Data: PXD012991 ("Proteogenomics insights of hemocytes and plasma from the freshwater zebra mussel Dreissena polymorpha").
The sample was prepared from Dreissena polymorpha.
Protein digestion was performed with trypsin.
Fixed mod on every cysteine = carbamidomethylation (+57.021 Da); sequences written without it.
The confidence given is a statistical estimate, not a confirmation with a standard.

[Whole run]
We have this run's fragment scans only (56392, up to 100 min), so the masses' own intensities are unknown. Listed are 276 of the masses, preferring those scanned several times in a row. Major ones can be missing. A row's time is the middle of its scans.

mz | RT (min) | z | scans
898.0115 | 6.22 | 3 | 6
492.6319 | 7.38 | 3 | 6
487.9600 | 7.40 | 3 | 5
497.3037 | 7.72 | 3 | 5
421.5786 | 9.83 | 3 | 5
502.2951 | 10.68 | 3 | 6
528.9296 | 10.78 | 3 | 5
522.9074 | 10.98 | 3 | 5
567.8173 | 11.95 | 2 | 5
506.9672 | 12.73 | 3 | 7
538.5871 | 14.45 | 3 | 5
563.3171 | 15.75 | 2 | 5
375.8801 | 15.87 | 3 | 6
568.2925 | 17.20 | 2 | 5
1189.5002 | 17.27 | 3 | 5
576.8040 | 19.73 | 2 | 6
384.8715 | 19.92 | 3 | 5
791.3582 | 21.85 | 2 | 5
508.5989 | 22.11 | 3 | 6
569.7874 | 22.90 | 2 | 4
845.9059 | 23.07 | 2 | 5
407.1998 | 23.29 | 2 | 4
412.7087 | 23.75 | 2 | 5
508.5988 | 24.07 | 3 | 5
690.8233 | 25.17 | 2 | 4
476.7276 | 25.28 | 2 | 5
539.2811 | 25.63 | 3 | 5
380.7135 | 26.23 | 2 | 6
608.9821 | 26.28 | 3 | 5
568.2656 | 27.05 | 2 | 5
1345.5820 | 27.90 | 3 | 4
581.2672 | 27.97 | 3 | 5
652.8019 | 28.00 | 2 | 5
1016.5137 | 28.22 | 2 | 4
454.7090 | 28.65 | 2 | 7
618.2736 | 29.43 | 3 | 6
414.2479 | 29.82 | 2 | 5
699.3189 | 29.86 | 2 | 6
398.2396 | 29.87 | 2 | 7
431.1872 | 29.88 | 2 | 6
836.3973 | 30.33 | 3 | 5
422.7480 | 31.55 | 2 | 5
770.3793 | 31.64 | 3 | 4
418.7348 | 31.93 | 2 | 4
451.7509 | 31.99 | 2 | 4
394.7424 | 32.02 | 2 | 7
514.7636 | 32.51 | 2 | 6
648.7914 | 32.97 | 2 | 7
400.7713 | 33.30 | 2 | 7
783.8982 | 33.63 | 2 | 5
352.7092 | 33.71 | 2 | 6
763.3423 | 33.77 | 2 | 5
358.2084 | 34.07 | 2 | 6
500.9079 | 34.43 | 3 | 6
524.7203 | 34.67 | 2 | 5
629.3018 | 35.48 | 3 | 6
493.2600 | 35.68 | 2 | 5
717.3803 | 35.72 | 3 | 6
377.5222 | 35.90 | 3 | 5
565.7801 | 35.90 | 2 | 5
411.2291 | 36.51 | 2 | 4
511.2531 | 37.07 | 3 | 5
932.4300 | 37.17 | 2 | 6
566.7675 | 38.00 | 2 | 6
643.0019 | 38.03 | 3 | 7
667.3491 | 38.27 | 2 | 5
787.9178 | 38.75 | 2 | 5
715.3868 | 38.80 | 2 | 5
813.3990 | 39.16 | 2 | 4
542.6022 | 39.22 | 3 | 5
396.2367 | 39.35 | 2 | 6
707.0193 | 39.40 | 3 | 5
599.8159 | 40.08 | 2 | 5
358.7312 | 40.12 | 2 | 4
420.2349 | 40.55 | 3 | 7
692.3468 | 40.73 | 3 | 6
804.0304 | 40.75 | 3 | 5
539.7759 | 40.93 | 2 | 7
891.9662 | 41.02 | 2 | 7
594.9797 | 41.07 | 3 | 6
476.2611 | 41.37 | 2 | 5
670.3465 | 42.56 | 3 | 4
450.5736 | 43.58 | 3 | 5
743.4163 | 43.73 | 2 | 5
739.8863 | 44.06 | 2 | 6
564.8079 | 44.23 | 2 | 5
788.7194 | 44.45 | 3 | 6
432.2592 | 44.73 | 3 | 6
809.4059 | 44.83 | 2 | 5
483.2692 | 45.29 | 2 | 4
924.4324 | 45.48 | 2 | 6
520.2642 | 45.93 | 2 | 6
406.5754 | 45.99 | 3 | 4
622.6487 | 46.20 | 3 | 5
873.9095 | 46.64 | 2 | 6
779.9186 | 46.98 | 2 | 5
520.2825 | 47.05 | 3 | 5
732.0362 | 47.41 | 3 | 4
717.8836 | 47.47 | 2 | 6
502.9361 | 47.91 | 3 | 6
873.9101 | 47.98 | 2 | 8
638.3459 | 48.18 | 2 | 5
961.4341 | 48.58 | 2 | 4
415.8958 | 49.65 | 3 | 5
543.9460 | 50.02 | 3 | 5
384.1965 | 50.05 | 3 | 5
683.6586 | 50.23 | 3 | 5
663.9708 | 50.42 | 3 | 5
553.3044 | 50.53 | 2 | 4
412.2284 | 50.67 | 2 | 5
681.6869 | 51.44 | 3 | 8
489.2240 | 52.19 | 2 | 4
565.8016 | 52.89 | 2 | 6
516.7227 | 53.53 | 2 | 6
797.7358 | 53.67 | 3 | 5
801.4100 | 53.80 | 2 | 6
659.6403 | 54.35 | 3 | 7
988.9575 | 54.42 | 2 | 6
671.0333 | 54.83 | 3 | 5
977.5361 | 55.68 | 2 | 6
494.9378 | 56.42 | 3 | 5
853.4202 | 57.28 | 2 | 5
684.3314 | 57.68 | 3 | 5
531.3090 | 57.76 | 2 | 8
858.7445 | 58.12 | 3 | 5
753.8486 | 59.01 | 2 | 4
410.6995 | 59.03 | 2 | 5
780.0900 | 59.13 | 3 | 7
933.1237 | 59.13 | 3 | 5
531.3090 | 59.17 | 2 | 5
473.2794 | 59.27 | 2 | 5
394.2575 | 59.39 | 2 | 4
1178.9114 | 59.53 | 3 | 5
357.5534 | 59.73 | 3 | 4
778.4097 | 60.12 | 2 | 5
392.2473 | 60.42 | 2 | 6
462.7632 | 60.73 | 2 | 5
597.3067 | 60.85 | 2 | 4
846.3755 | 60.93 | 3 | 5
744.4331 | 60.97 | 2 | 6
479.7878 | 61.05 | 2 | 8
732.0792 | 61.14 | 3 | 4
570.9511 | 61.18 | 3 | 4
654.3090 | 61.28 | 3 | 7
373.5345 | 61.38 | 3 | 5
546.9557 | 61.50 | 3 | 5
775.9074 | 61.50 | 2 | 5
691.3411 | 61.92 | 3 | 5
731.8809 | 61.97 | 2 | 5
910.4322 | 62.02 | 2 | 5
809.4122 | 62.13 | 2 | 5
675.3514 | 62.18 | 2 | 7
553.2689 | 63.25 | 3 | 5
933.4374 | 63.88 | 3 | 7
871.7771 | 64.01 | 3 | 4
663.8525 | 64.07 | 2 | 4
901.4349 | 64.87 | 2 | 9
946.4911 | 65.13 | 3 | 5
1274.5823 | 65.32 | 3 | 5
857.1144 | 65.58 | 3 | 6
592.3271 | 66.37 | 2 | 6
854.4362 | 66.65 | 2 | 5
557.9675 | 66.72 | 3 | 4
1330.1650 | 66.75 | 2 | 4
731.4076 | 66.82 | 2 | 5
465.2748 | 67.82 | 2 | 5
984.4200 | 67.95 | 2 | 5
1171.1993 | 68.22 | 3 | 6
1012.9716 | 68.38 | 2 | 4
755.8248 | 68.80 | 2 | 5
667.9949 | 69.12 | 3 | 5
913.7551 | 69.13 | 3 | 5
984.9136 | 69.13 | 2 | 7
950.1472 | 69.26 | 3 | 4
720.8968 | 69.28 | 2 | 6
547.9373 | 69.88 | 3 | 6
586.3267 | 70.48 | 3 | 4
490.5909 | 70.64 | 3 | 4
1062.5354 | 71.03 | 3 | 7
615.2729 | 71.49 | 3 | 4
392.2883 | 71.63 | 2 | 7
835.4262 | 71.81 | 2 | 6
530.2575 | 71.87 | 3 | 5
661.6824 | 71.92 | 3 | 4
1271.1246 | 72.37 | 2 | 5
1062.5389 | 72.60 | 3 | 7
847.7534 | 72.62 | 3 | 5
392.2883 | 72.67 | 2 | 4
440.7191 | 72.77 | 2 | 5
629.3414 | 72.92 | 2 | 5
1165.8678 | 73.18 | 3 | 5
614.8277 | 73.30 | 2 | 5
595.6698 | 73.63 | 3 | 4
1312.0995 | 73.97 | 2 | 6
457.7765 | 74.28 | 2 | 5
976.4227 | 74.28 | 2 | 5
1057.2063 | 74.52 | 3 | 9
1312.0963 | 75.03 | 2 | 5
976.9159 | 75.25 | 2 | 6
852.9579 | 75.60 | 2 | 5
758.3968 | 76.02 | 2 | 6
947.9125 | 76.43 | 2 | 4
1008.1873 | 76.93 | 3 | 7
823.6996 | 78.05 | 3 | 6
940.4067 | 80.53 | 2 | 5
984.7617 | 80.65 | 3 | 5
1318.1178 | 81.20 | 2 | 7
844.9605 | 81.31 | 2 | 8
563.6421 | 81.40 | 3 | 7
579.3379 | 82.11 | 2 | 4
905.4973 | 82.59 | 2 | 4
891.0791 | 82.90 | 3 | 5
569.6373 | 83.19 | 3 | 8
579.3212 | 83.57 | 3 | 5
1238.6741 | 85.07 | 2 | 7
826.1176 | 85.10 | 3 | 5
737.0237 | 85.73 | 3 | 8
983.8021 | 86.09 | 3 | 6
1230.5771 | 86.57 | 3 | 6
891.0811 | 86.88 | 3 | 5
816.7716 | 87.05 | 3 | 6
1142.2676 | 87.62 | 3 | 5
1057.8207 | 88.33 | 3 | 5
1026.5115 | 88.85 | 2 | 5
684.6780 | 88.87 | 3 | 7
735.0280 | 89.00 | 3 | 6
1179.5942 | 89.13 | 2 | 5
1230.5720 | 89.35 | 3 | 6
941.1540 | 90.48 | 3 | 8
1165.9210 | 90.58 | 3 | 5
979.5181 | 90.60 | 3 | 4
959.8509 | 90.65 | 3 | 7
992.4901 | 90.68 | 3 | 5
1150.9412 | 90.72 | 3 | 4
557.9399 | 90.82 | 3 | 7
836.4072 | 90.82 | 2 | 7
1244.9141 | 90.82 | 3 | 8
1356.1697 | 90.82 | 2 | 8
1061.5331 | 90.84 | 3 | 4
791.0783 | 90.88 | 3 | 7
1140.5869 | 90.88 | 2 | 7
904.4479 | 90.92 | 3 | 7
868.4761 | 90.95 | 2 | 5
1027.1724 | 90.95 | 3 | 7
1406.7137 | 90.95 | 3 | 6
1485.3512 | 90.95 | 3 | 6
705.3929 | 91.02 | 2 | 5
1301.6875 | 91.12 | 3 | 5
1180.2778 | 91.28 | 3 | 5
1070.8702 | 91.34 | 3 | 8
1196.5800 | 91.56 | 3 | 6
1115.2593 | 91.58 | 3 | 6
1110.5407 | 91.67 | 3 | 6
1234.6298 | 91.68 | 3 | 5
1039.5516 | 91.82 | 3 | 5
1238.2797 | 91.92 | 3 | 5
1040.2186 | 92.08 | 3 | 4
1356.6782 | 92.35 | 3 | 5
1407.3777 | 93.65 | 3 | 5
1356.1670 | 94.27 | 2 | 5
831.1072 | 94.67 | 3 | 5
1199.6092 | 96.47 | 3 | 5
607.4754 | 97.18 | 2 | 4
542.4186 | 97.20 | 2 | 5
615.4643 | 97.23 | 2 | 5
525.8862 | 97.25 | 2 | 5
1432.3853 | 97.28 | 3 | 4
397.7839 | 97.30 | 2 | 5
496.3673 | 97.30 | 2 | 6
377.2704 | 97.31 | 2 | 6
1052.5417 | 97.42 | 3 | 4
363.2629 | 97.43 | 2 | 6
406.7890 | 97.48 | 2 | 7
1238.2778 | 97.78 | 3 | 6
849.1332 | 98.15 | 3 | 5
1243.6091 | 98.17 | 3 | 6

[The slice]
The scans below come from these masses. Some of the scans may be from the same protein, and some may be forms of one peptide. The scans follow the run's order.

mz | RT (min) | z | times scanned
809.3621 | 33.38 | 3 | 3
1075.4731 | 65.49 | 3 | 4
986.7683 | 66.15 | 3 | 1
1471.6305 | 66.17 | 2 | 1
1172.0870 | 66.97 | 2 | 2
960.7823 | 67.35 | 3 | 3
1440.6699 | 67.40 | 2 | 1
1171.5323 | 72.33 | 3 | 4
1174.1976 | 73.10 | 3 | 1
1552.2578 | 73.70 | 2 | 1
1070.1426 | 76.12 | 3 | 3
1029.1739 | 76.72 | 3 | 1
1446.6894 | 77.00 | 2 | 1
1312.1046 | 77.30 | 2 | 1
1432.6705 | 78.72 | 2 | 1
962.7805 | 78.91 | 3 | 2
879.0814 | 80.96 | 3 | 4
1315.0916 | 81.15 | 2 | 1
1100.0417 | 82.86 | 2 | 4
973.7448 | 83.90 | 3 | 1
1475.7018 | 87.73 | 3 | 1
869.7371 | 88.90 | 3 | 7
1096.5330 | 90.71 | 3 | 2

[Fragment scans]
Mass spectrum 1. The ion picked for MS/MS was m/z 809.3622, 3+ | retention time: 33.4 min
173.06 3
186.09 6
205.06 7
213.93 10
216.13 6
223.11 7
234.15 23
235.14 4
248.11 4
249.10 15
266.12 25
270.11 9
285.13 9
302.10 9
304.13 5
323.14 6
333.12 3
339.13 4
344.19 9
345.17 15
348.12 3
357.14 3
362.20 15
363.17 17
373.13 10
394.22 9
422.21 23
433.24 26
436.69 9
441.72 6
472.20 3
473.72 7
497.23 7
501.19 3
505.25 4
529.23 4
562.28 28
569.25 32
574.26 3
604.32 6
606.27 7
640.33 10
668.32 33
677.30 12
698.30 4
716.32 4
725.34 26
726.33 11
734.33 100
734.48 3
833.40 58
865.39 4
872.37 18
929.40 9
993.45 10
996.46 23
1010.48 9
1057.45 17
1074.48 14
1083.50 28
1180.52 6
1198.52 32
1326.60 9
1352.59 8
Call: HQGVM[Oxidation]VGMGLKDCYVGDEAQSK selected as M+1, 90%
Protein: a variant or close relative of Actin (DPMN_090958, A0A9D4QYS5)
Fragment assignments: 173.06 -> internal GD; 186.09 -> internal QG; 216.13 -> y2-H2O; 234.15 -> y2; 248.11 -> b2-H2O; 249.10 -> b2-NH3; 266.12 -> b2; 285.13 -> b5^2; 302.10 -> internal GDE; 304.13 -> internal GVM[Oxidation]; 323.14 -> b3; 344.19 -> y3-H2O; 345.17 -> y3-NH3; 362.20 -> y3; 363.17 -> b7^2; 373.13 -> internal GDEA; 394.22 -> a4; 422.21 -> b4; 433.24 -> y4; 505.25 -> b5-CH4SO; 562.28 -> y5; 569.25 -> b5; 604.32 -> b6-CH4SO; 668.32 -> b6; 677.30 -> y6; 716.32 -> y7-H2O; 725.34 -> b7; 734.33 -> y7; 833.40 -> y8; 996.46 -> y9

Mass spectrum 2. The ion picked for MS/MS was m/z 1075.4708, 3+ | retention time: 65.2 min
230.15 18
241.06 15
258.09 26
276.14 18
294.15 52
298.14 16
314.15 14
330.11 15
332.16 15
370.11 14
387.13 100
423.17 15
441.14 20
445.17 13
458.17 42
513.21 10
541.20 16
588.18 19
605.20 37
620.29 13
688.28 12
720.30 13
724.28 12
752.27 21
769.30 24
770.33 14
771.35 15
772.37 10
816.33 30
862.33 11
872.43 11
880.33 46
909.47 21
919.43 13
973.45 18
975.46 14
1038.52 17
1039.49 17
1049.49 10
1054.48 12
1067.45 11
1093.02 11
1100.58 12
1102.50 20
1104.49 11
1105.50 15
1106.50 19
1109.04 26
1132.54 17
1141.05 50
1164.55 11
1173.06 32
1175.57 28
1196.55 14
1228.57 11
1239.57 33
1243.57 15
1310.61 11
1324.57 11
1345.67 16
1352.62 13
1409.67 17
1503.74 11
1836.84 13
Call: CPESMFQPSFLGM[Oxidation]ESAGIHETTYNSIM[Oxidation]K, 90%
Protein: a variant or close relative of Actin (DPMN_090958, A0A9D4QYS5)
Fragment assignments: 230.15 -> y2-CH4SO; 258.09 -> b2; 276.14 -> y2-H2O; 294.15 -> y2; 314.15 -> internal PSF-H2O; 332.16 -> internal PSF; 387.13 -> b3; 445.17 -> internal PESM; 605.20 -> b5; 620.29 -> y10^2; 720.30 -> internal PESMFQ; 724.28 -> a6; 752.27 -> b6; 862.33 -> b7-H2O; 872.43 -> y7; 880.33 -> b7; 909.47 -> y8-CH4SO; 973.45 -> y8; 1038.52 -> y9-CH4SO; 1102.50 -> y9; 1164.55 -> y21-NH3^2; 1173.06 -> y21^2; 1175.57 -> y10-CH4SO; 1228.57 -> y22-NH3^2; 1239.57 -> y10; 1310.61 -> y23^2; 1324.57 -> b11; 1345.67 -> y12-CH4SO; 1409.67 -> y12; 1503.74 -> y14-CH4SO; 1836.84 -> y17-CH4SO

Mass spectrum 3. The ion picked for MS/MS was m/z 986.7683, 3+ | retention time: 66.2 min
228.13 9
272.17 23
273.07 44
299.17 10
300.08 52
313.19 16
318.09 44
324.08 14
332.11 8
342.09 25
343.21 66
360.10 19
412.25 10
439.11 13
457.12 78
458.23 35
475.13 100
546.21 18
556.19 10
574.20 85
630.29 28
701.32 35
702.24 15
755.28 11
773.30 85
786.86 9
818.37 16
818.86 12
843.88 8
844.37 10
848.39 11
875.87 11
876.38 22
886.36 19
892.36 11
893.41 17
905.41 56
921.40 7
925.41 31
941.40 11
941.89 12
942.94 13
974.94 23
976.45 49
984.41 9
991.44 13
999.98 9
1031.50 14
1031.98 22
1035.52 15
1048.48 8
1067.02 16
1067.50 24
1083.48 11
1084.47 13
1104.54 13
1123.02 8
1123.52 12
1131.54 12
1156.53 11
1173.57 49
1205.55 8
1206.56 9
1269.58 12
Call: CDDELAALVVDNGSSM[Oxidation]CKAGFAGDDAPR selected as M+1, 80%; else CDDELAALVVDN[Deamidated]GSSM[Oxidation]CKAGFAGDDAPR, 10%
The 1 Da shift has two readings: isotope or deamidation.
Protein: a variant or close relative of Actin (DPMN_090958, A0A9D4QYS5)
Fragment assignments, assuming the first: 272.17 -> y2; 342.09 -> internal DDE-H2O; 343.21 -> y3; 360.10 -> internal DDE; 458.23 -> y4; 630.29 -> y6; 701.32 -> y7; 848.39 -> y8; 905.41 -> y9; 976.45 -> y10; 1083.48 -> y21-NH3^2; 1104.54 -> y11

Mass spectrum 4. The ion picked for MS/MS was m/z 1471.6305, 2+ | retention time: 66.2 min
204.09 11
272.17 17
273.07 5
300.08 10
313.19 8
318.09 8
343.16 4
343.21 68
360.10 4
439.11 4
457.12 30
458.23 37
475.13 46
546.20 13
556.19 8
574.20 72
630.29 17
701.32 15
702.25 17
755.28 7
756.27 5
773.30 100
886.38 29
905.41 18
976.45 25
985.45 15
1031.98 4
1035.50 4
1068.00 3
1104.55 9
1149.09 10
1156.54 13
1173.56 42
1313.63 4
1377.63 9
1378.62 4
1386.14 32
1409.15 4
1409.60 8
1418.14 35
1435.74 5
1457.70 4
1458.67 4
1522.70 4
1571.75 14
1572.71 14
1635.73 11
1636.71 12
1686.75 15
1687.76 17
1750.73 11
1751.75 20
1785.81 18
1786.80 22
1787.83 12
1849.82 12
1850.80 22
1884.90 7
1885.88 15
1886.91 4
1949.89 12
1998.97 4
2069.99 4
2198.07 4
Call: DDSDFPPIVLDN[Deamidated]GSGM[Oxidation]CKAGFAGDDAPR selected as M+1, 85%
Protein: a variant or close relative of Actin (DPMN_090958, A0A9D4QYS5)
Fragment assignments: 272.17 -> y2; 300.08 -> b3-H2O; 318.09 -> b3; 343.21 -> y3; 458.23 -> y4; 630.29 -> y6; 701.32 -> y7; 905.41 -> y9; 976.45 -> y10; 1104.55 -> y11

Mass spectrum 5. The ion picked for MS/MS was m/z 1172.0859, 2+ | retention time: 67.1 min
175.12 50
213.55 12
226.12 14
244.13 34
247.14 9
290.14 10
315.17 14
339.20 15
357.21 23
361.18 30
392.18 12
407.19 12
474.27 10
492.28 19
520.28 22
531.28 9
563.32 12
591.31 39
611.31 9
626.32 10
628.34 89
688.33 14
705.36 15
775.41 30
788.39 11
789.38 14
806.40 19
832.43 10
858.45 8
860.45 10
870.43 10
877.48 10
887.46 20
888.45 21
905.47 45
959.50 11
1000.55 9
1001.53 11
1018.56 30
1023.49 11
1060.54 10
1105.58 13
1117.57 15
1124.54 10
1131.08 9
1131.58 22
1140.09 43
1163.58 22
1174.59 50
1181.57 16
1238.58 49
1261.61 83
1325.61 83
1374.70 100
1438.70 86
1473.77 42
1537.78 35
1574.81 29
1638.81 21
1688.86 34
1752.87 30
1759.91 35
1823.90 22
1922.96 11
Call: KDLYANTVLSGGTTM[Oxidation]FPGIADR, 99%
Protein: a variant or close relative of Actin (DPMN_090958, A0A9D4QYS5)
Fragment assignments: 175.12 -> y1; 226.12 -> b2-H2O; 244.13 -> b2; 290.14 -> y2; 315.17 -> internal NTV; 339.20 -> b3-H2O; 357.21 -> b3; 361.18 -> y3; 392.18 -> internal DLY; 474.27 -> y4; 492.28 -> a4; 520.28 -> b4; 563.32 -> a5; 591.31 -> b5; 611.31 -> y6-NH3; 628.34 -> y6; 688.33 -> b6-NH3; 705.36 -> b6; 775.41 -> y7; 788.39 -> b7-H2O; 789.38 -> b7-NH3; 806.40 -> b7; 858.45 -> y8-CH4SO; 877.48 -> a8; 887.46 -> b8-H2O; 888.45 -> b8-NH3; 905.47 -> b8; 959.50 -> y9-CH4SO; 1000.55 -> b9-H2O; 1001.53 -> b9-NH3; 1018.56 -> b9; 1023.49 -> y9; 1060.54 -> y10-CH4SO; 1105.58 -> b10; 1124.54 -> y10; 1140.09 -> prec-CH4SO^2; 1163.58 -> prec-NH3^2; 1174.59 -> y12-CH4SO; 1181.57 -> y11; 1238.58 -> y12; 1261.61 -> y13-CH4SO; 1325.61 -> y13; 1374.70 -> y14-CH4SO; 1438.70 -> y14; 1473.77 -> y15-CH4SO; 1537.78 -> y15; 1574.81 -> y16-CH4SO; 1638.81 -> y16; 1688.86 -> y17-CH4SO; 1752.87 -> y17; 1823.90 -> y18; 1922.96 -> y19-CH4SO

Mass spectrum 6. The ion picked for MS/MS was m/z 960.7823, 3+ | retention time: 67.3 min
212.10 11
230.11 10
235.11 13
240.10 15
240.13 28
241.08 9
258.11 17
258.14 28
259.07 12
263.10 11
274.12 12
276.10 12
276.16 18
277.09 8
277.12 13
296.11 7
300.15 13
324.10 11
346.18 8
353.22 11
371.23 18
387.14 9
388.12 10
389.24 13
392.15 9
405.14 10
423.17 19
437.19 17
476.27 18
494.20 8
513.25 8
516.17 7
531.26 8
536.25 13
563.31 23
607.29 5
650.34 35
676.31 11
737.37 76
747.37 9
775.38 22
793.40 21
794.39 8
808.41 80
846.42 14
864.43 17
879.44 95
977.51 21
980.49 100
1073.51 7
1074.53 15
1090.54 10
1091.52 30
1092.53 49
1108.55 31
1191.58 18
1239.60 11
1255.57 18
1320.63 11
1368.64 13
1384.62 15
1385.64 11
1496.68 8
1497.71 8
Call: EKLCYVALDFEQEM[Oxidation]QTAASSSSLEK, 99%
Protein: a variant or close relative of Actin (DPMN_090958, A0A9D4QYS5)
Fragment assignments: 212.10 -> internal QT-H2O; 230.11 -> internal QT; 235.11 -> internal DF-CO; 240.10 -> internal EQ-H2O; 240.13 -> b2-H2O; 258.11 -> internal EQ; 258.14 -> b2; 259.07 -> internal EM[Oxidation]-H2O; 263.10 -> internal DF; 274.12 -> internal LC; 276.10 -> internal M[Oxidation]Q; 276.16 -> y2; 277.09 -> internal EM[Oxidation]; 277.12 -> internal FE; 296.11 -> internal CY-CO; 300.15 -> internal ALD; 324.10 -> internal CY; 353.22 -> b3-H2O; 371.23 -> b3; 387.14 -> internal QEM[Oxidation]-H2O; 389.24 -> y3; 392.15 -> internal DFE; 405.14 -> internal QEM[Oxidation]; 423.17 -> internal CYV; 437.19 -> internal LCY; 476.27 -> y4; 494.20 -> internal CYVA; 513.25 -> b4-H2O; 531.26 -> b4; 536.25 -> internal LCYV; 563.31 -> y5; 650.34 -> y6; 676.31 -> b5-H2O; 737.37 -> y7; 775.38 -> b6-H2O; 793.40 -> b6; 808.41 -> y8; 846.42 -> b7-H2O; 864.43 -> b7; 879.44 -> y9; 977.51 -> b8; 980.49 -> y10; 1074.53 -> b9-H2O; 1090.54 -> y11-H2O; 1091.52 -> y11-NH3; 1092.53 -> b9; 1108.55 -> y11; 1191.58 -> y12-CH4SO; 1239.60 -> b10; 1255.57 -> y12; 1320.63 -> y13-CH4SO; 1368.64 -> b11; 1384.62 -> y13

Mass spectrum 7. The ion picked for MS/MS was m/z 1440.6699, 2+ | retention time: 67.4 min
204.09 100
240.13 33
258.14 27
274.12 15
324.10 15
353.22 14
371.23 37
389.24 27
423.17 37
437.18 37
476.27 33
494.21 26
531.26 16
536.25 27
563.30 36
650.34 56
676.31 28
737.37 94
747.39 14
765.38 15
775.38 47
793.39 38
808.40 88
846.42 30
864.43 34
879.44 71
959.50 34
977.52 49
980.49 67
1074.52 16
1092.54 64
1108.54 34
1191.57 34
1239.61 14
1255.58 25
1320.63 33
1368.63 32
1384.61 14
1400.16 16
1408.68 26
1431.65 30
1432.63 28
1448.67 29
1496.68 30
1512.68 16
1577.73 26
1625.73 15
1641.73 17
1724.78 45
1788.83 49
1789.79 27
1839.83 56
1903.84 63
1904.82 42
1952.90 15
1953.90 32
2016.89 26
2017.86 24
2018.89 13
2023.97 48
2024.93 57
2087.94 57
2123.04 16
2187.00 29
Same neutral mass as scan 6, in a different charge state and at about the same time. Shared peaks include that scan's y6, y7, y8, y9, y10, y11, y12 and y13.
Call: EKLCYVALDFEQEM[Oxidation]QTAASSSSLEK, 99%
Protein: a variant or close relative of Actin (DPMN_090958, A0A9D4QYS5)
Fragment assignments: 240.13 -> b2-H2O; 258.14 -> b2; 274.12 -> internal LC; 324.10 -> internal CY; 353.22 -> b3-H2O; 371.23 -> b3; 389.24 -> y3; 423.17 -> internal CYV; 437.18 -> internal LCY; 476.27 -> y4; 494.21 -> internal CYVA; 531.26 -> b4; 536.25 -> internal LCYV; 563.30 -> y5; 650.34 -> y6; 676.31 -> b5-H2O; 737.37 -> y7; 775.38 -> b6-H2O; 793.39 -> b6; 808.40 -> y8; 846.42 -> b7-H2O; 864.43 -> b7; 879.44 -> y9; 959.50 -> b8-H2O; 977.52 -> b8; 980.49 -> y10; 1074.52 -> b9-H2O; 1092.54 -> b9; 1108.54 -> y11; 1239.61 -> b10; 1255.58 -> y12; 1320.63 -> y13-CH4SO; 1368.63 -> b11; 1384.61 -> y13; 1431.65 -> prec-H2O^2; 1448.67 -> y14-CH4SO; 1512.68 -> y14; 1577.73 -> y15-CH4SO; 1625.73 -> b13; 1641.73 -> y15; 1839.83 -> y17-CH4SO; 1903.84 -> y17; 1952.90 -> y18-CH4SO; 1953.90 -> y18-CH4SO iso1; 2016.89 -> y18; 2087.94 -> y19; 2187.00 -> y20

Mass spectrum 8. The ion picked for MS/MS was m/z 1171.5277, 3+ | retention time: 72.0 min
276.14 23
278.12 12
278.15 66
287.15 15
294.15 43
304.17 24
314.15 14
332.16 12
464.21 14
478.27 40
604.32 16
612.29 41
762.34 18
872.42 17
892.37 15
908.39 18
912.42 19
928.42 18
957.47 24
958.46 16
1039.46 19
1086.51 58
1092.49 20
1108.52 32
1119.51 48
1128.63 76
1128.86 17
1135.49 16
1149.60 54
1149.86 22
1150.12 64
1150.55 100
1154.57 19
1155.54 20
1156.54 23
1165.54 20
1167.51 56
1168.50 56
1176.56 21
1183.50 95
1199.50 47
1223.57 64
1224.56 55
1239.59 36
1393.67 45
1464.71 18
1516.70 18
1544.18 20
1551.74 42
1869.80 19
Call: FRCPESM[Oxidation]FQPSFLGMESAGIHETTYNSIMK selected as M+1, 85%; else FRCPESMFQPSFLGM[Oxidation]ESAGIHETTYNSIMK selected as M+1, 5%
The doubt is over which residue is modified.
Protein: a variant or close relative of Actin (DPMN_090958, A0A9D4QYS5)
Fragment assignments, assuming the first: 278.15 -> y2; 287.15 -> b2-NH3; 304.17 -> b2; 314.15 -> internal PSF-H2O; 332.16 -> internal PSF; 464.21 -> b3; 478.27 -> y4; 612.29 -> y10^2; 957.47 -> y8; 1086.51 -> y9; 1108.52 -> y20^2; 1135.49 -> b9-CH4SO; 1149.86 -> prec-CH4SO^3; 1199.50 -> b9; 1223.57 -> y10; 1393.67 -> y12; 1464.71 -> y13; 1551.74 -> y14

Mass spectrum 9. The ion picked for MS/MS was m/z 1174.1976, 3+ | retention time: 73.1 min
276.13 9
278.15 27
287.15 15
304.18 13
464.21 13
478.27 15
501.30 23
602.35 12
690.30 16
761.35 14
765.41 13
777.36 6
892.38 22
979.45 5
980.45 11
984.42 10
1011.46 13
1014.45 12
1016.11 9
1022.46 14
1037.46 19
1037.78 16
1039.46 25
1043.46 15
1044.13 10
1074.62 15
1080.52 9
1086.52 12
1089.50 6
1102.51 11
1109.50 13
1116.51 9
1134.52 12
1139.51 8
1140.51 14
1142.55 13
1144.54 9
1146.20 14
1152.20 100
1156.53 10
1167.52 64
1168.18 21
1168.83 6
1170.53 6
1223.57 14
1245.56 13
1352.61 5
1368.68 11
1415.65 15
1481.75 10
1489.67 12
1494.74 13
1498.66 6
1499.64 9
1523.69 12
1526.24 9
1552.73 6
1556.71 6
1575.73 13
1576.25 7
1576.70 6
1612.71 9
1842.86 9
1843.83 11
Call: FRCPEAMFQPSFLGM[Oxidation]ESAGIHETTYHSIMK selected as M+2, 75%; else FRCPEAMFQ[Deamidated]PSFLGM[Oxidation]ESAGIHETTYHSIMK selected as M+1, 15%
The 1 Da shift has two readings: isotope or deamidation.
Protein: a variant or close relative of Actin (DPMN_090958, A0A9D4QYS5)
Fragment assignments, assuming the first: 278.15 -> y2; 287.15 -> b2-NH3; 304.18 -> b2; 464.21 -> b3; 478.27 -> y4; 690.30 -> b5; 761.35 -> b6; 892.38 -> b7; 1039.46 -> b8; 1043.46 -> b18-NH3^2; 1139.51 -> a9; 1140.51 -> a9 iso1; 1152.20 -> prec-CH4SO^3; 1167.52 -> b9; 1498.66 -> b12; 1612.71 -> b28-NH3^2

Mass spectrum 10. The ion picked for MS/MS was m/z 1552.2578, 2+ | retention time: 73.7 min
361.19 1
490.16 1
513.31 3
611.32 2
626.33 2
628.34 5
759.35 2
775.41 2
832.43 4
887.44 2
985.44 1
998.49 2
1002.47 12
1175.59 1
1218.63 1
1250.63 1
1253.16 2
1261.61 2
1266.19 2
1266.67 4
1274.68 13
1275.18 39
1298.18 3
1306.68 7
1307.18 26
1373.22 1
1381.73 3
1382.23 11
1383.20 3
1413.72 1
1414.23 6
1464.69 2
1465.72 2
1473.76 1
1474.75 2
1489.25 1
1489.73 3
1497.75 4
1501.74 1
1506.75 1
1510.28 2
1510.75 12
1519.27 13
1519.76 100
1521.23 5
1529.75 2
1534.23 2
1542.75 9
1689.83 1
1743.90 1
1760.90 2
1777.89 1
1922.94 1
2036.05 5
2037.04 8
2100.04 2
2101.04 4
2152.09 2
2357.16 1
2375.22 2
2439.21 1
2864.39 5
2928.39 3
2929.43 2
Call: CDVDIRKDLYAN[Deamidated]TVLSGGTTM[Oxidation]FPGIADR selected as M+1, 80%; else CDVDIRKDLYANTVLSGGTTM[Oxidation]FPGIADR selected as M+2, 10%
The 1 Da shift has two readings: isotope or deamidation.
Protein: a variant or close relative of Actin (DPMN_090958, A0A9D4QYS5)
Fragment assignments, assuming the first: 361.19 -> y3; 490.16 -> b4; 513.31 -> internal DIRK; 611.32 -> y6-NH3; 628.34 -> y6; 759.35 -> b6; 775.41 -> y7; 887.44 -> b7; 985.44 -> b8-NH3; 1002.47 -> b8; 1218.63 -> y23-CH4SO^2; 1250.63 -> y23^2; 1261.61 -> b10-NH3; 1275.18 -> y24-CH4SO^2; 1298.18 -> y24-H2O^2; 1307.18 -> y24^2; 1382.23 -> y26-CH4SO^2; 1414.23 -> y26^2; 1464.69 -> b12; 1519.76 -> y15-H2O; 1542.75 -> prec-H2O^2; 1760.90 -> y18-CH4SO; 1777.89 -> b15; 2037.04 -> y20-CH4SO; 2101.04 -> y20; 2864.39 -> b27-CH4SO; 2928.39 -> b27

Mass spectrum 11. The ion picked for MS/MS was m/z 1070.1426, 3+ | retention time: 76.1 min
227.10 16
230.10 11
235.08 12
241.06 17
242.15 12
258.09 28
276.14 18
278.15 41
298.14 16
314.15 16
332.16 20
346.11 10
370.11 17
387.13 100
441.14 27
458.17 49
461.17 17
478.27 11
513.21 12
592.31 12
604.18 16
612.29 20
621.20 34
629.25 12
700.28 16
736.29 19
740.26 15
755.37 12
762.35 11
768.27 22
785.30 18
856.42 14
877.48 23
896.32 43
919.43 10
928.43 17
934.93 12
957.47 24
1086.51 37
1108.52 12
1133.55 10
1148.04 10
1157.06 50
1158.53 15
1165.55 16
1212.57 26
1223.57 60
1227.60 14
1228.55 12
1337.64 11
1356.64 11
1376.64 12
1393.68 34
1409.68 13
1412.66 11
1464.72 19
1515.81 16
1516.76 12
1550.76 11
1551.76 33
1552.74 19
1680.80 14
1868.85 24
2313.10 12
Compared with scan 2, the neutral mass is about 15.98 Da lighter. Recurring here: scan 2's b2 and b3. Moved by the same mass, divided by the ion's charge: that scan's y8 to 957.47, y9 to 1086.51, y10 to 1223.57, y10^2 to 612.29, y12 to 1393.68.
Call: CPESM[Oxidation]FQPSFLGMESAGIHETTYNSIMK, 99%
Protein: a variant or close relative of Actin (DPMN_090958, A0A9D4QYS5)
Fragment assignments: 227.10 -> internal PE; 230.10 -> a2; 235.08 -> internal SM[Oxidation]; 242.15 -> internal AGI; 258.09 -> b2; 276.14 -> internal FQ; 278.15 -> y2; 314.15 -> internal PSF-H2O; 332.16 -> internal PSF; 387.13 -> b3; 461.17 -> internal PESM[Oxidation]; 478.27 -> y4; 592.31 -> y5; 612.29 -> y10^2; 621.20 -> b5; 736.29 -> internal PESM[Oxidation]FQ; 755.37 -> y6; 768.27 -> b6; 856.42 -> y7; 896.32 -> b7; 934.93 -> y17^2; 957.47 -> y8; 1086.51 -> y9; 1108.52 -> y20^2; 1148.04 -> y21-H2O^2; 1157.06 -> y21^2; 1212.57 -> y22-NH3^2; 1223.57 -> y10; 1376.64 -> y12-NH3; 1393.68 -> y12; 1464.72 -> y13; 1551.76 -> y14; 1680.80 -> y15; 1868.85 -> y17; 2313.10 -> y21

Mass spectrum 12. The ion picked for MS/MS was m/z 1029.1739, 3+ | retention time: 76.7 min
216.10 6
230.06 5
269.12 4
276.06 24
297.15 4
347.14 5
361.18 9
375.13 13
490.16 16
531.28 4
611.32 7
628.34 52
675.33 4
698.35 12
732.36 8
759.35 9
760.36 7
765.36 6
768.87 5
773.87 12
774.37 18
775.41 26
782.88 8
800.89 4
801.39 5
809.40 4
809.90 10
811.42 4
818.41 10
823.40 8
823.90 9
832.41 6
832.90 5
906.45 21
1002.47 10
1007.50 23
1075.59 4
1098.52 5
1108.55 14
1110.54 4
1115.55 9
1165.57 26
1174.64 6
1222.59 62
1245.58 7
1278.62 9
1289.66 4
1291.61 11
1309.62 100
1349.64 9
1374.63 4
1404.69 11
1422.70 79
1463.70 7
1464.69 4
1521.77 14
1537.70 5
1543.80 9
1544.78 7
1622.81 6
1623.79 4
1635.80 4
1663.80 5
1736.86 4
Compared with scan 5, this peptide measures about 742.34 Da heavier. Shared peaks include scan 5's y3, y6 and y7.
Call: CDVDIRKDLYANTVLSGGTTMFPGIADR, 99%
Protein: a variant or close relative of Actin (DPMN_090958, A0A9D4QYS5)
Fragment assignments: 216.10 -> internal NT; 276.06 -> b2; 347.14 -> a3; 361.18 -> y3; 375.13 -> b3; 490.16 -> b4; 531.28 -> y5; 611.32 -> y6-NH3; 628.34 -> y6; 675.33 -> b11^2; 732.36 -> b12^2; 759.35 -> b6; 773.87 -> b13-H2O^2; 774.37 -> b13-NH3^2; 775.41 -> y7; 782.88 -> b13^2; 823.40 -> b14-H2O^2; 823.90 -> b14-NH3^2; 832.41 -> b14^2; 906.45 -> y8; 1002.47 -> b8; 1007.50 -> y9; 1098.52 -> b9-NH3; 1108.55 -> y10; 1115.55 -> b9; 1165.57 -> y11; 1222.59 -> y12; 1278.62 -> b10; 1289.66 -> y24-H2O^2; 1291.61 -> y13-H2O; 1309.62 -> y13; 1349.64 -> b11; 1404.69 -> y14-H2O; 1422.70 -> y14; 1463.70 -> b12; 1521.77 -> y15; 1622.81 -> y16; 1663.80 -> b14; 1736.86 -> y17

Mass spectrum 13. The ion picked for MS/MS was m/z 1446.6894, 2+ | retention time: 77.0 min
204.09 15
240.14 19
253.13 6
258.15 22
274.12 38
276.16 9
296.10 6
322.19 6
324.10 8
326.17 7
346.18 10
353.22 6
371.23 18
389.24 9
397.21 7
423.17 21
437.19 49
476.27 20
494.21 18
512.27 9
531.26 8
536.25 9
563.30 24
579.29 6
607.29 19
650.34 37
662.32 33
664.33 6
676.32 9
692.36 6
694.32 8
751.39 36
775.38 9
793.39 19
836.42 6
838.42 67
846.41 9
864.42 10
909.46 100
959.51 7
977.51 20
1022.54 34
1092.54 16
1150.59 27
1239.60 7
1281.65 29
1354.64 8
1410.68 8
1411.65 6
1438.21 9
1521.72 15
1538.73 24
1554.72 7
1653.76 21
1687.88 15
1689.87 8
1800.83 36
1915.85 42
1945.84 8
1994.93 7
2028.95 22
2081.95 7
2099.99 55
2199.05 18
Call: EKLCYVALDFDQEMQIASTSSSLEK, 99%
Protein: a variant or close relative of Actin (DPMN_090958, A0A9D4QYS5)
Fragment assignments: 240.14 -> b2-H2O; 258.15 -> b2; 274.12 -> internal LC; 276.16 -> y2; 296.10 -> internal CY-CO; 324.10 -> internal CY; 353.22 -> b3-H2O; 371.23 -> b3; 389.24 -> y3; 423.17 -> internal CYV; 437.19 -> internal LCY; 476.27 -> y4; 494.21 -> internal CYVA; 531.26 -> b4; 536.25 -> internal LCYV; 563.30 -> y5; 650.34 -> y6; 676.32 -> b5-H2O; 694.32 -> b5; 751.39 -> y7; 775.38 -> b6-H2O; 793.39 -> b6; 838.42 -> y8; 846.41 -> b7-H2O; 864.42 -> b7; 909.46 -> y9; 959.51 -> b8-H2O; 977.51 -> b8; 1022.54 -> y10; 1092.54 -> b9; 1150.59 -> y11; 1239.60 -> b10; 1281.65 -> y12; 1354.64 -> b11; 1410.68 -> y13; 1521.72 -> y14-NH3; 1538.73 -> y14; 1653.76 -> y15; 1800.83 -> y16; 1915.85 -> y17; 2028.95 -> y18; 2081.95 -> y19-H2O; 2099.99 -> y19; 2199.05 -> y20

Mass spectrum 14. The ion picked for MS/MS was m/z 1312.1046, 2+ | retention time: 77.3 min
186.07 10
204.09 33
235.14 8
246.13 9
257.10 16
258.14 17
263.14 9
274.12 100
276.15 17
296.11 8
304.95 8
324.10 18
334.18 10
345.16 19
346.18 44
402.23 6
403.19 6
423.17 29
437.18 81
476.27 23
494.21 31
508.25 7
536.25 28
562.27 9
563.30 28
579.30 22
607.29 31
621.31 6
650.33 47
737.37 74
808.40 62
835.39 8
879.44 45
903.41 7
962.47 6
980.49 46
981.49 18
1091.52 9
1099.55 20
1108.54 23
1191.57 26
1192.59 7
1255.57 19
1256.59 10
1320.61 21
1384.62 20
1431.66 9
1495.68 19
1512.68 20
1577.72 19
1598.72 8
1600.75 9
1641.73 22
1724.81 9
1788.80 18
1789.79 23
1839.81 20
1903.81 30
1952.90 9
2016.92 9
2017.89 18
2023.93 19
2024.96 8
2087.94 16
Against scan 6, the neutral mass is about 257.13 Da lighter. Shared peaks include scan 6's y6, y7, y8, y9, y10, y11, y12 and y13. Shifted by that mass: that scan's b7 to 607.29 (b5 here).
Call: LCYVALDFEQEM[Oxidation]QTAASSSSLEK, 99%
Protein: a variant or close relative of Actin (DPMN_090958, A0A9D4QYS5)
Fragment assignments: 235.14 -> internal YV-CO; 246.13 -> a2; 258.14 -> y2-H2O; 263.14 -> internal YV; 274.12 -> b2; 276.15 -> y2; 296.11 -> internal CY-CO; 324.10 -> internal CY; 334.18 -> internal YVA; 423.17 -> internal CYV; 437.18 -> b3; 476.27 -> y4; 494.21 -> internal CYVA; 508.25 -> a4; 536.25 -> b4; 563.30 -> y5; 579.30 -> a5; 607.29 -> b5; 650.33 -> y6; 737.37 -> y7; 808.40 -> y8; 879.44 -> y9; 962.47 -> y10-H2O; 980.49 -> y10; 1091.52 -> y11-NH3; 1108.54 -> y11; 1255.57 -> y12; 1384.62 -> y13; 1512.68 -> y14; 1577.72 -> y15-CH4SO; 1641.73 -> y15; 1788.80 -> y16; 1789.79 -> y16 iso1; 1839.81 -> y17-CH4SO; 1903.81 -> y17; 1952.90 -> y18-CH4SO; 2016.92 -> y18; 2087.94 -> y19

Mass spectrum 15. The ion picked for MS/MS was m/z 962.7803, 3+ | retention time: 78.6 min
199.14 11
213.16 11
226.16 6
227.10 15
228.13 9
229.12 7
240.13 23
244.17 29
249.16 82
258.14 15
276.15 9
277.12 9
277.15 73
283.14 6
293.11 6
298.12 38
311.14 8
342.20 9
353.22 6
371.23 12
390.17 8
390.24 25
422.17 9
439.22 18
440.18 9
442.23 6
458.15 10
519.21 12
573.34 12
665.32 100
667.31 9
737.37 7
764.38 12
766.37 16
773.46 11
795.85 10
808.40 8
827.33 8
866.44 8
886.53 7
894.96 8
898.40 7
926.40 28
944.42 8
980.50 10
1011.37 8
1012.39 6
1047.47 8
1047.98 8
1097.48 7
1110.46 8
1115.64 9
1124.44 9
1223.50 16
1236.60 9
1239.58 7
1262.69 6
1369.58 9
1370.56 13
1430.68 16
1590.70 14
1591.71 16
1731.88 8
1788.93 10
Call: EKLCYVALDFEQEMQTAASSSSLEK with a sodium ion in place of a proton (+21.982 Da) (unlocalised), 40%
Protein: a variant or close relative of Actin (DPMN_090958, A0A9D4QYS5), if the peptide is right
Fragment assignments: 240.13 -> b2-H2O; 258.14 -> b2; 276.15 -> y2; 353.22 -> b3-H2O; 371.23 -> b3; 737.37 -> y7; 808.40 -> y8; 980.50 -> y10; 1047.47 -> y19^2; 1110.46 -> b19-NH3^2; 1239.58 -> b10

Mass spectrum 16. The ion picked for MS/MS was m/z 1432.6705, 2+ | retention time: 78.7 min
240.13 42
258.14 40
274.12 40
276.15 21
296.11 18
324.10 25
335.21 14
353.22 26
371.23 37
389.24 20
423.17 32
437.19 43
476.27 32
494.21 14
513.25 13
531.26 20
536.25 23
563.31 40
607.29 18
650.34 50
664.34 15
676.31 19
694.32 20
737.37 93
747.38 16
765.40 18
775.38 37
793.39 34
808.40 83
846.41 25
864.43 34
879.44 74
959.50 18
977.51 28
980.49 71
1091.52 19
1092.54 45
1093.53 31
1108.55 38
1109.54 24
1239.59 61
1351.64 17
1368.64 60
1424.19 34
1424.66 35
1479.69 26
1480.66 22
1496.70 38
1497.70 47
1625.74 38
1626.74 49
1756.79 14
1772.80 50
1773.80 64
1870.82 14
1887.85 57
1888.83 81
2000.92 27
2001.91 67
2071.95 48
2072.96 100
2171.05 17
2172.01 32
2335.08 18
Relative to scan 6, this peptide measures about 16.00 Da lighter. Recurring here: scan 6's y4, y5, y6, y7, y8, y9, y10 and y11.
Call: EKLCYVALDFEQEMQTAASSSSLEK, 99%
Protein: a variant or close relative of Actin (DPMN_090958, A0A9D4QYS5)
Fragment assignments: 240.13 -> b2-H2O; 258.14 -> b2; 274.12 -> internal LC; 276.15 -> y2; 296.11 -> internal CY-CO; 324.10 -> internal CY; 353.22 -> b3-H2O; 371.23 -> b3; 389.24 -> y3; 423.17 -> internal CYV; 437.19 -> internal LCY; 476.27 -> y4; 494.21 -> internal CYVA; 513.25 -> b4-H2O; 531.26 -> b4; 536.25 -> internal LCYV; 563.31 -> y5; 650.34 -> y6; 676.31 -> b5-H2O; 694.32 -> b5; 737.37 -> y7; 765.40 -> a6; 775.38 -> b6-H2O; 793.39 -> b6; 808.40 -> y8; 846.41 -> b7-H2O; 864.43 -> b7; 879.44 -> y9; 959.50 -> b8-H2O; 977.51 -> b8; 980.49 -> y10; 1091.52 -> y11-NH3; 1092.54 -> b9; 1108.55 -> y11; 1368.64 -> b11; 1479.69 -> b12-NH3; 1496.70 -> b12; 1497.70 -> b12 iso1; 1625.74 -> b13; 1626.74 -> b13 iso1; 1756.79 -> b14; 1772.80 -> y16; 1773.80 -> y16 iso1; 1870.82 -> y17-NH3; 1887.85 -> y17; 2000.92 -> y18; 2071.95 -> y19; 2072.96 -> y19 iso1

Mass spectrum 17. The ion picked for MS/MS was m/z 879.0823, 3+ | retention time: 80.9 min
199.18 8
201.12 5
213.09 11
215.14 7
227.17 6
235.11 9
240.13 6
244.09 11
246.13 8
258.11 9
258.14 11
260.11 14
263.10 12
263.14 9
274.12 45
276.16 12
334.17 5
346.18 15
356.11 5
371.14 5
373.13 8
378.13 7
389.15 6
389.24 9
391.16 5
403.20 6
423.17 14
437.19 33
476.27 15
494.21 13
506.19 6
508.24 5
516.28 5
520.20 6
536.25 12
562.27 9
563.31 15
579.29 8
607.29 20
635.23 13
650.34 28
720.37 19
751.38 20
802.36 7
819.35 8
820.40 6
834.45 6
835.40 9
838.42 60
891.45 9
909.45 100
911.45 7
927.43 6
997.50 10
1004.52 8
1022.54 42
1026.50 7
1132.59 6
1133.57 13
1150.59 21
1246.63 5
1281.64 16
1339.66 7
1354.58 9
Against scan 13, the neutral mass is about 257.14 Da lighter. The peaks in common include scan 13's y5, y6, y7, y8, y9, y10, y11 and y12. Shifted by that mass: that scan's b4 to 274.12 (b2 here), b5 to 437.19 (b3 here), b6 to 536.25 (b4 here), b7 to 607.29 (b5 here), b8 to 720.37 (b6 here).
Call: LCYVALDFDQEMQIASTSSSLEK, 99%
Protein: a variant or close relative of Actin (DPMN_090958, A0A9D4QYS5)
Fragment assignments: 201.12 -> internal SL; 235.11 -> internal DF-CO; 244.09 -> internal DQ; 246.13 -> a2; 258.11 -> internal QE; 258.14 -> y2-H2O; 260.11 -> internal MQ; 263.10 -> internal DF; 263.14 -> internal YV; 274.12 -> b2; 276.16 -> y2; 334.17 -> internal YVA; 371.14 -> internal QEM-H2O; 373.13 -> internal DQE; 378.13 -> internal DFD; 389.15 -> internal QEM; 389.24 -> y3; 391.16 -> internal FDQ; 423.17 -> internal CYV; 437.19 -> b3; 476.27 -> y4; 494.21 -> internal CYVA; 506.19 -> internal DFDQ; 520.20 -> internal FDQE; 536.25 -> b4; 563.31 -> y5; 579.29 -> a5; 607.29 -> b5; 650.34 -> y6; 720.37 -> b6; 751.38 -> y7; 835.40 -> b7; 838.42 -> y8; 909.45 -> y9; 1004.52 -> y10-H2O; 1022.54 -> y10; 1132.59 -> y11-H2O; 1133.57 -> y11-NH3; 1150.59 -> y11; 1281.64 -> y12

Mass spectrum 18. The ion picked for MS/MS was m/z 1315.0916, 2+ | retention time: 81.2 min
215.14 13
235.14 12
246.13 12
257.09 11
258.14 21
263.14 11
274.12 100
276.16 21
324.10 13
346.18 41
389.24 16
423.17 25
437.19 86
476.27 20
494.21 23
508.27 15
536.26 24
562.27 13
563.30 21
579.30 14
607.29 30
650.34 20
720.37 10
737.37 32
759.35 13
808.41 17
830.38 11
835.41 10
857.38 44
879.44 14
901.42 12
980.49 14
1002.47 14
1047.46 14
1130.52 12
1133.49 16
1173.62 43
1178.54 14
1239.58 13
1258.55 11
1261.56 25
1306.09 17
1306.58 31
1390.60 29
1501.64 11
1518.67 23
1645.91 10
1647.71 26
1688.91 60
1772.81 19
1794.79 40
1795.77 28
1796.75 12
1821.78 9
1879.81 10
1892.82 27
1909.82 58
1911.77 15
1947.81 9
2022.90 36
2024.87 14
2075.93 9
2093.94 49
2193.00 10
Call: unidentified

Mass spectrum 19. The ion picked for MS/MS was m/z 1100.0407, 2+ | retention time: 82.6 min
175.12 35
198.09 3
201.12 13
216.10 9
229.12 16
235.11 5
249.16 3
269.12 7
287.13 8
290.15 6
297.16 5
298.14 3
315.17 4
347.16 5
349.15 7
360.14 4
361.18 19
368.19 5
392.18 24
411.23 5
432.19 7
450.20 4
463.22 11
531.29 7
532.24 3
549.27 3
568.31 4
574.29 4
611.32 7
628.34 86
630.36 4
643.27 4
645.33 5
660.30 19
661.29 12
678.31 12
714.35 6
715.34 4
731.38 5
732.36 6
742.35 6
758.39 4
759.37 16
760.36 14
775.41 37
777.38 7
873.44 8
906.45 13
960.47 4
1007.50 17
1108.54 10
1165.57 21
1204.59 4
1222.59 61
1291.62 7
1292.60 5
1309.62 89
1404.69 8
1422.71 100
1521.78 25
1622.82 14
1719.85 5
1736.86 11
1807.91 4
Relative to scan 12, this peptide measures about 886.43 Da lighter. The peaks in common include scan 12's y10, y11, y12, y13, y14, y15, y16 and y17. Moved by the same mass: scan 12's b9 to 229.12 (b2 here), b10 to 392.18 (b3 here), b11 to 463.22 (b4 here), b14 to 777.38 (b7 here).
Call: DLYANTVLSGGTTMFPGIADR, 99%
Protein: a variant or close relative of Actin (DPMN_090958, A0A9D4QYS5)
Fragment assignments: 175.12 -> y1; 198.09 -> internal NT-H2O; 201.12 -> a2; 216.10 -> internal NT; 229.12 -> b2; 235.11 -> internal YA; 269.12 -> internal ANT-H2O; 287.13 -> internal ANT; 290.15 -> y2; 297.16 -> internal NTV-H2O; 315.17 -> internal NTV; 349.15 -> internal YAN; 361.18 -> y3; 392.18 -> b3; 450.20 -> internal YANT; 463.22 -> b4; 531.29 -> y5; 611.32 -> y6-NH3; 628.34 -> y6; 660.30 -> b6-H2O; 678.31 -> b6; 758.39 -> y7-NH3; 759.37 -> b7-H2O; 775.41 -> y7; 777.38 -> b7; 873.44 -> b8-NH3; 906.45 -> y8; 960.47 -> b9-NH3; 1007.50 -> y9; 1108.54 -> y10; 1165.57 -> y11; 1204.59 -> y12-H2O; 1222.59 -> y12; 1291.62 -> y13-H2O; 1292.60 -> y13-NH3; 1309.62 -> y13; 1404.69 -> y14-H2O; 1422.71 -> y14; 1521.78 -> y15; 1622.82 -> y16; 1736.86 -> y17; 1807.91 -> y18

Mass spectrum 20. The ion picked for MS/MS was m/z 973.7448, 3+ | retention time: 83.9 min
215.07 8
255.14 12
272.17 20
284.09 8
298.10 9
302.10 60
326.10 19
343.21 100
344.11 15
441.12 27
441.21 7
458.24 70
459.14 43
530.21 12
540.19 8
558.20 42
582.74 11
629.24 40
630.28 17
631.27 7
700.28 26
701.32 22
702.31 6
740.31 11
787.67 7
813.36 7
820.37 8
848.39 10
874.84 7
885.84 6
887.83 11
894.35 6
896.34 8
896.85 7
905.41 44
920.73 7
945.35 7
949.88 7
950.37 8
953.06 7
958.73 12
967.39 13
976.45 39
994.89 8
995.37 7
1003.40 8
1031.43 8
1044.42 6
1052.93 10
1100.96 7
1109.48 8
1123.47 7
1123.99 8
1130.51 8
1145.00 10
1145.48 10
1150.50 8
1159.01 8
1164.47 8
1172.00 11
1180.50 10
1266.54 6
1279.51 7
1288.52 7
Call: CDDEVAALVVDNGSGMCKAGFAGDDAPR plus a sodium ion in place of a proton (+21.982 Da), site not determined, 40%
Protein: a variant or close relative of Actin (DPMN_090958, A0A9D4QYS5), if the peptide is right
Fragment assignments: 255.14 -> y2-NH3; 272.17 -> y2; 302.10 -> internal DDA; 343.21 -> y3; 441.21 -> y4-NH3; 458.24 -> y4; 630.28 -> y6; 701.32 -> y7; 848.39 -> y8; 896.34 -> b8; 905.41 -> y9; 976.45 -> y10; 1100.96 -> b21-H2O^2; 1145.48 -> b22^2

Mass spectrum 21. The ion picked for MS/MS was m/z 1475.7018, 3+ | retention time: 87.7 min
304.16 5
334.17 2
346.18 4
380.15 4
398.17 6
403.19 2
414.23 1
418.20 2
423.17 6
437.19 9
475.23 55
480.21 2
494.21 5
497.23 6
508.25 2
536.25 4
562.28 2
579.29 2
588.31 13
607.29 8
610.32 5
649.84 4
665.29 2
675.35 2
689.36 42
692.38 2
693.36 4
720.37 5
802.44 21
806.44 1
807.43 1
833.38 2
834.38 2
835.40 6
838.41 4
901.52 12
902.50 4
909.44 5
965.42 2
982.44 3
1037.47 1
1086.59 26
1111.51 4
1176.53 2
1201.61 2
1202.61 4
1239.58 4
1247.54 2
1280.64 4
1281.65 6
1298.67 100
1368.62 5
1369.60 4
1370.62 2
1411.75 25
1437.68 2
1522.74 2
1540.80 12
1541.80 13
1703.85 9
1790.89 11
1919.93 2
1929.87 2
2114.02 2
Call: LCYVALDFDQEM[Oxidation]QIASTSSSLEKSYELPDGQVITIGNER selected as M+2, 80%; else LCYVALDFEQEM[Oxidation]RTAASSSSLEKSYELPDGQVITIGNER selected as M+2, 10%
Different peptides fit this precursor.
Fragment assignments, assuming the first: 304.16 -> y2; 334.17 -> internal YVA; 398.17 -> internal PDGQ; 418.20 -> y3; 423.17 -> internal CYV; 437.19 -> b3; 475.23 -> y4; 494.21 -> internal CYVA; 497.23 -> internal PDGQV; 536.25 -> b4; 588.31 -> y5; 607.29 -> b5; 610.32 -> internal PDGQVI; 649.84 -> y12^2; 689.36 -> y6; 692.38 -> a6; 720.37 -> b6; 802.44 -> y7; 835.40 -> b7; 901.52 -> y8; 1086.59 -> y10; 1201.61 -> y11; 1202.61 -> y22-H2O^2; 1280.64 -> y12-H2O; 1281.65 -> y12-NH3; 1298.67 -> y12; 1411.75 -> y13; 1540.80 -> y14; 1541.80 -> y14 iso1; 1703.85 -> y15; 1790.89 -> y16

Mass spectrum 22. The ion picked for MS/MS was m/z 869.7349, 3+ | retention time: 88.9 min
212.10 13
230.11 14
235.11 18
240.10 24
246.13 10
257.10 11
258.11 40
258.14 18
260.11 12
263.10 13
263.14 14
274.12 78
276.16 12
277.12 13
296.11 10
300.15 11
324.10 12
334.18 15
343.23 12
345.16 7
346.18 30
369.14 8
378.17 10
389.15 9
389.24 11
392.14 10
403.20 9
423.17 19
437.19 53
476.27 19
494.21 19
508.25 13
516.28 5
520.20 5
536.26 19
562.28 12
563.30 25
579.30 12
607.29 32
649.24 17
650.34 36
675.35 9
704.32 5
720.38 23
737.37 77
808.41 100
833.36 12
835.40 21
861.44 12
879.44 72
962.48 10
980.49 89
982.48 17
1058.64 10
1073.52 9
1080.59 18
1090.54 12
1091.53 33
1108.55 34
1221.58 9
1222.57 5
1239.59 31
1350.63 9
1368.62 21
Against scan 14, the neutral mass is about 16.01 Da lighter. Shared peaks include that scan's y4, y5, y6, y7, y8, y9, y10 and y11.
Call: LCYVALDFEQEMQTAASSSSLEK, 99%
Protein: a variant or close relative of Actin (DPMN_090958, A0A9D4QYS5)
Fragment assignments: 212.10 -> internal QT-H2O; 230.11 -> internal QT; 235.11 -> internal DF-CO; 240.10 -> internal EQ-H2O; 246.13 -> a2; 258.11 -> internal EQ; 258.14 -> y2-H2O; 260.11 -> internal MQ; 263.10 -> internal DF; 263.14 -> internal YV; 274.12 -> b2; 276.16 -> y2; 277.12 -> internal FE; 296.11 -> internal CY-CO; 300.15 -> internal ALD; 324.10 -> internal CY; 334.18 -> internal YVA; 389.15 -> internal QEM; 389.24 -> y3; 392.14 -> internal DFE; 423.17 -> internal CYV; 437.19 -> b3; 476.27 -> y4; 494.21 -> internal CYVA; 536.26 -> b4; 563.30 -> y5; 579.30 -> a5; 607.29 -> b5; 650.34 -> y6; 720.38 -> b6; 737.37 -> y7; 808.41 -> y8; 835.40 -> b7; 861.44 -> y9-H2O; 879.44 -> y9; 962.48 -> y10-H2O; 980.49 -> y10; 982.48 -> b8; 1090.54 -> y11-H2O; 1091.53 -> y11-NH3; 1108.55 -> y11; 1222.57 -> y12-NH3; 1368.62 -> b11

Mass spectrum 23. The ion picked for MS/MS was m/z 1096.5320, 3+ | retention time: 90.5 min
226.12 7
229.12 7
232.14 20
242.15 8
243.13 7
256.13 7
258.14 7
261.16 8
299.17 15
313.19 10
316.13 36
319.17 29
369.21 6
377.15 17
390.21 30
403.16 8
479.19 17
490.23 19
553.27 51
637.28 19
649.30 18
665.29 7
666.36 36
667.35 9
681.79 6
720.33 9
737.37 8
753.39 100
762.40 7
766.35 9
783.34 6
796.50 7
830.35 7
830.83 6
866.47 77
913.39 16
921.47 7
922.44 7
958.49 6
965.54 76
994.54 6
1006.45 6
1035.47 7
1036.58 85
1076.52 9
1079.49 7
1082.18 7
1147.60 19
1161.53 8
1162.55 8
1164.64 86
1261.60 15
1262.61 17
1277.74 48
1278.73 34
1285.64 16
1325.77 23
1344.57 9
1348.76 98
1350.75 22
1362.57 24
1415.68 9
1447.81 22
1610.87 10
Call: MTQIM[Dioxidation]FETFNSPAM[Oxidation]YVAIQAVLSLYASGR, 65%; else M[Dioxidation]TQIMFETFNSPAM[Oxidation]YVAIQAVLSLYASGR, 20%
The doubt is over which residue is modified.
Protein: a variant or close relative of Actin (DPMN_090958, A0A9D4QYS5)
Fragment assignments, assuming the first: 232.14 -> y2; 242.15 -> internal QI; 256.13 -> internal SPA; 299.17 -> internal QAV; 313.19 -> internal AIQ; 316.13 -> internal PAM[Oxidation]; 319.17 -> y3; 390.21 -> y4; 479.19 -> internal PAM[Oxidation]Y; 553.27 -> y5; 637.28 -> b5; 649.30 -> internal PAM[Oxidation]YVA; 666.36 -> y6; 753.39 -> y7; 866.47 -> y8; 913.39 -> b7; 965.54 -> y9; 1036.58 -> y10; 1164.64 -> y11; 1344.57 -> b11-H2O; 1348.76 -> y13; 1362.57 -> b11

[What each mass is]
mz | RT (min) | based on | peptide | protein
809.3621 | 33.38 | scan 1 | HQGVM[Oxidation]VGMGLKDCYVGDEAQSK selected as M+1 | a variant or close relative of Actin (A0A9D4QYS5)
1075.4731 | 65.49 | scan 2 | CPESMFQPSFLGM[Oxidation]ESAGIHETTYNSIM[Oxidation]K | a variant or close relative of Actin (A0A9D4QYS5)
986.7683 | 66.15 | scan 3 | CDDELAALVVDNGSSM[Oxidation]CKAGFAGDDAPR selected as M+1 (uncertain) | a variant or close relative of Actin (A0A9D4QYS5)
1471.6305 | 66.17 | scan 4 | DDSDFPPIVLDN[Deamidated]GSGM[Oxidation]CKAGFAGDDAPR selected as M+1 | a variant or close relative of Actin (A0A9D4QYS5)
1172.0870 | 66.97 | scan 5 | KDLYANTVLSGGTTM[Oxidation]FPGIADR | a variant or close relative of Actin (A0A9D4QYS5)
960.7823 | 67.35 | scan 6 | EKLCYVALDFEQEM[Oxidation]QTAASSSSLEK | a variant or close relative of Actin (A0A9D4QYS5)
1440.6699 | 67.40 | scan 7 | EKLCYVALDFEQEM[Oxidation]QTAASSSSLEK | a variant or close relative of Actin (A0A9D4QYS5)
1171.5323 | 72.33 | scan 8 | FRCPESM[Oxidation]FQPSFLGMESAGIHETTYNSIMK selected as M+1 (site uncertain) | a variant or close relative of Actin (A0A9D4QYS5)
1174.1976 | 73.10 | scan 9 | FRCPEAMFQPSFLGM[Oxidation]ESAGIHETTYHSIMK selected as M+2 (uncertain) | a variant or close relative of Actin (A0A9D4QYS5)
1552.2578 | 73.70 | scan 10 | CDVDIRKDLYAN[Deamidated]TVLSGGTTM[Oxidation]FPGIADR selected as M+1 (uncertain) | a variant or close relative of Actin (A0A9D4QYS5)
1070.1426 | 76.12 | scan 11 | CPESM[Oxidation]FQPSFLGMESAGIHETTYNSIMK | a variant or close relative of Actin (A0A9D4QYS5)
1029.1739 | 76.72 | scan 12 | CDVDIRKDLYANTVLSGGTTMFPGIADR | a variant or close relative of Actin (A0A9D4QYS5)
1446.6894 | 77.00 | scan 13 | EKLCYVALDFDQEMQIASTSSSLEK | a variant or close relative of Actin (A0A9D4QYS5)
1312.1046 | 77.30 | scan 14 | LCYVALDFEQEM[Oxidation]QTAASSSSLEK | a variant or close relative of Actin (A0A9D4QYS5)
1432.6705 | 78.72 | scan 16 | EKLCYVALDFEQEMQTAASSSSLEK | a variant or close relative of Actin (A0A9D4QYS5)
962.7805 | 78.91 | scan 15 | EKLCYVALDFEQEMQTAASSSSLEK with a sodium ion in place of a proton (+21.982 Da) (unlocalised) (only a guess) | a variant or close relative of Actin (A0A9D4QYS5), if the peptide is right
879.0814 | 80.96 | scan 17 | LCYVALDFDQEMQIASTSSSLEK | a variant or close relative of Actin (A0A9D4QYS5)
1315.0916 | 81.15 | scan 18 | unknown | -
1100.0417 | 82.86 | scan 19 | DLYANTVLSGGTTMFPGIADR | a variant or close relative of Actin (A0A9D4QYS5)
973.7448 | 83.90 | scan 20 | CDDEVAALVVDNGSGMCKAGFAGDDAPR + a sodium ion in place of a proton (+21.982 Da) (site open) (only a guess) | a variant or close relative of Actin (A0A9D4QYS5), if the peptide is right
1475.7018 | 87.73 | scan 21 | LCYVALDFDQEM[Oxidation]QIASTSSSLEKSYELPDGQVITIGNER selected as M+2 (uncertain) | -
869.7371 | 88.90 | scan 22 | LCYVALDFEQEMQTAASSSSLEK | a variant or close relative of Actin (A0A9D4QYS5)
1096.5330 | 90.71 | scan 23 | MTQIM[Dioxidation]FETFNSPAM[Oxidation]YVAIQAVLSLYASGR (site uncertain) | a variant or close relative of Actin (A0A9D4QYS5)

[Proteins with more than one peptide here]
- Scans 1, 2, 3, 4, 5, 6, 7, 8, 9, 10, 11, 12, 13, 14, 16, 17, 19, 22 and 23: 14 peptides of Actin (DPMN_090958, A0A9D4QYS5) or of its close relatives. Scans 15 and 20 may belong here too.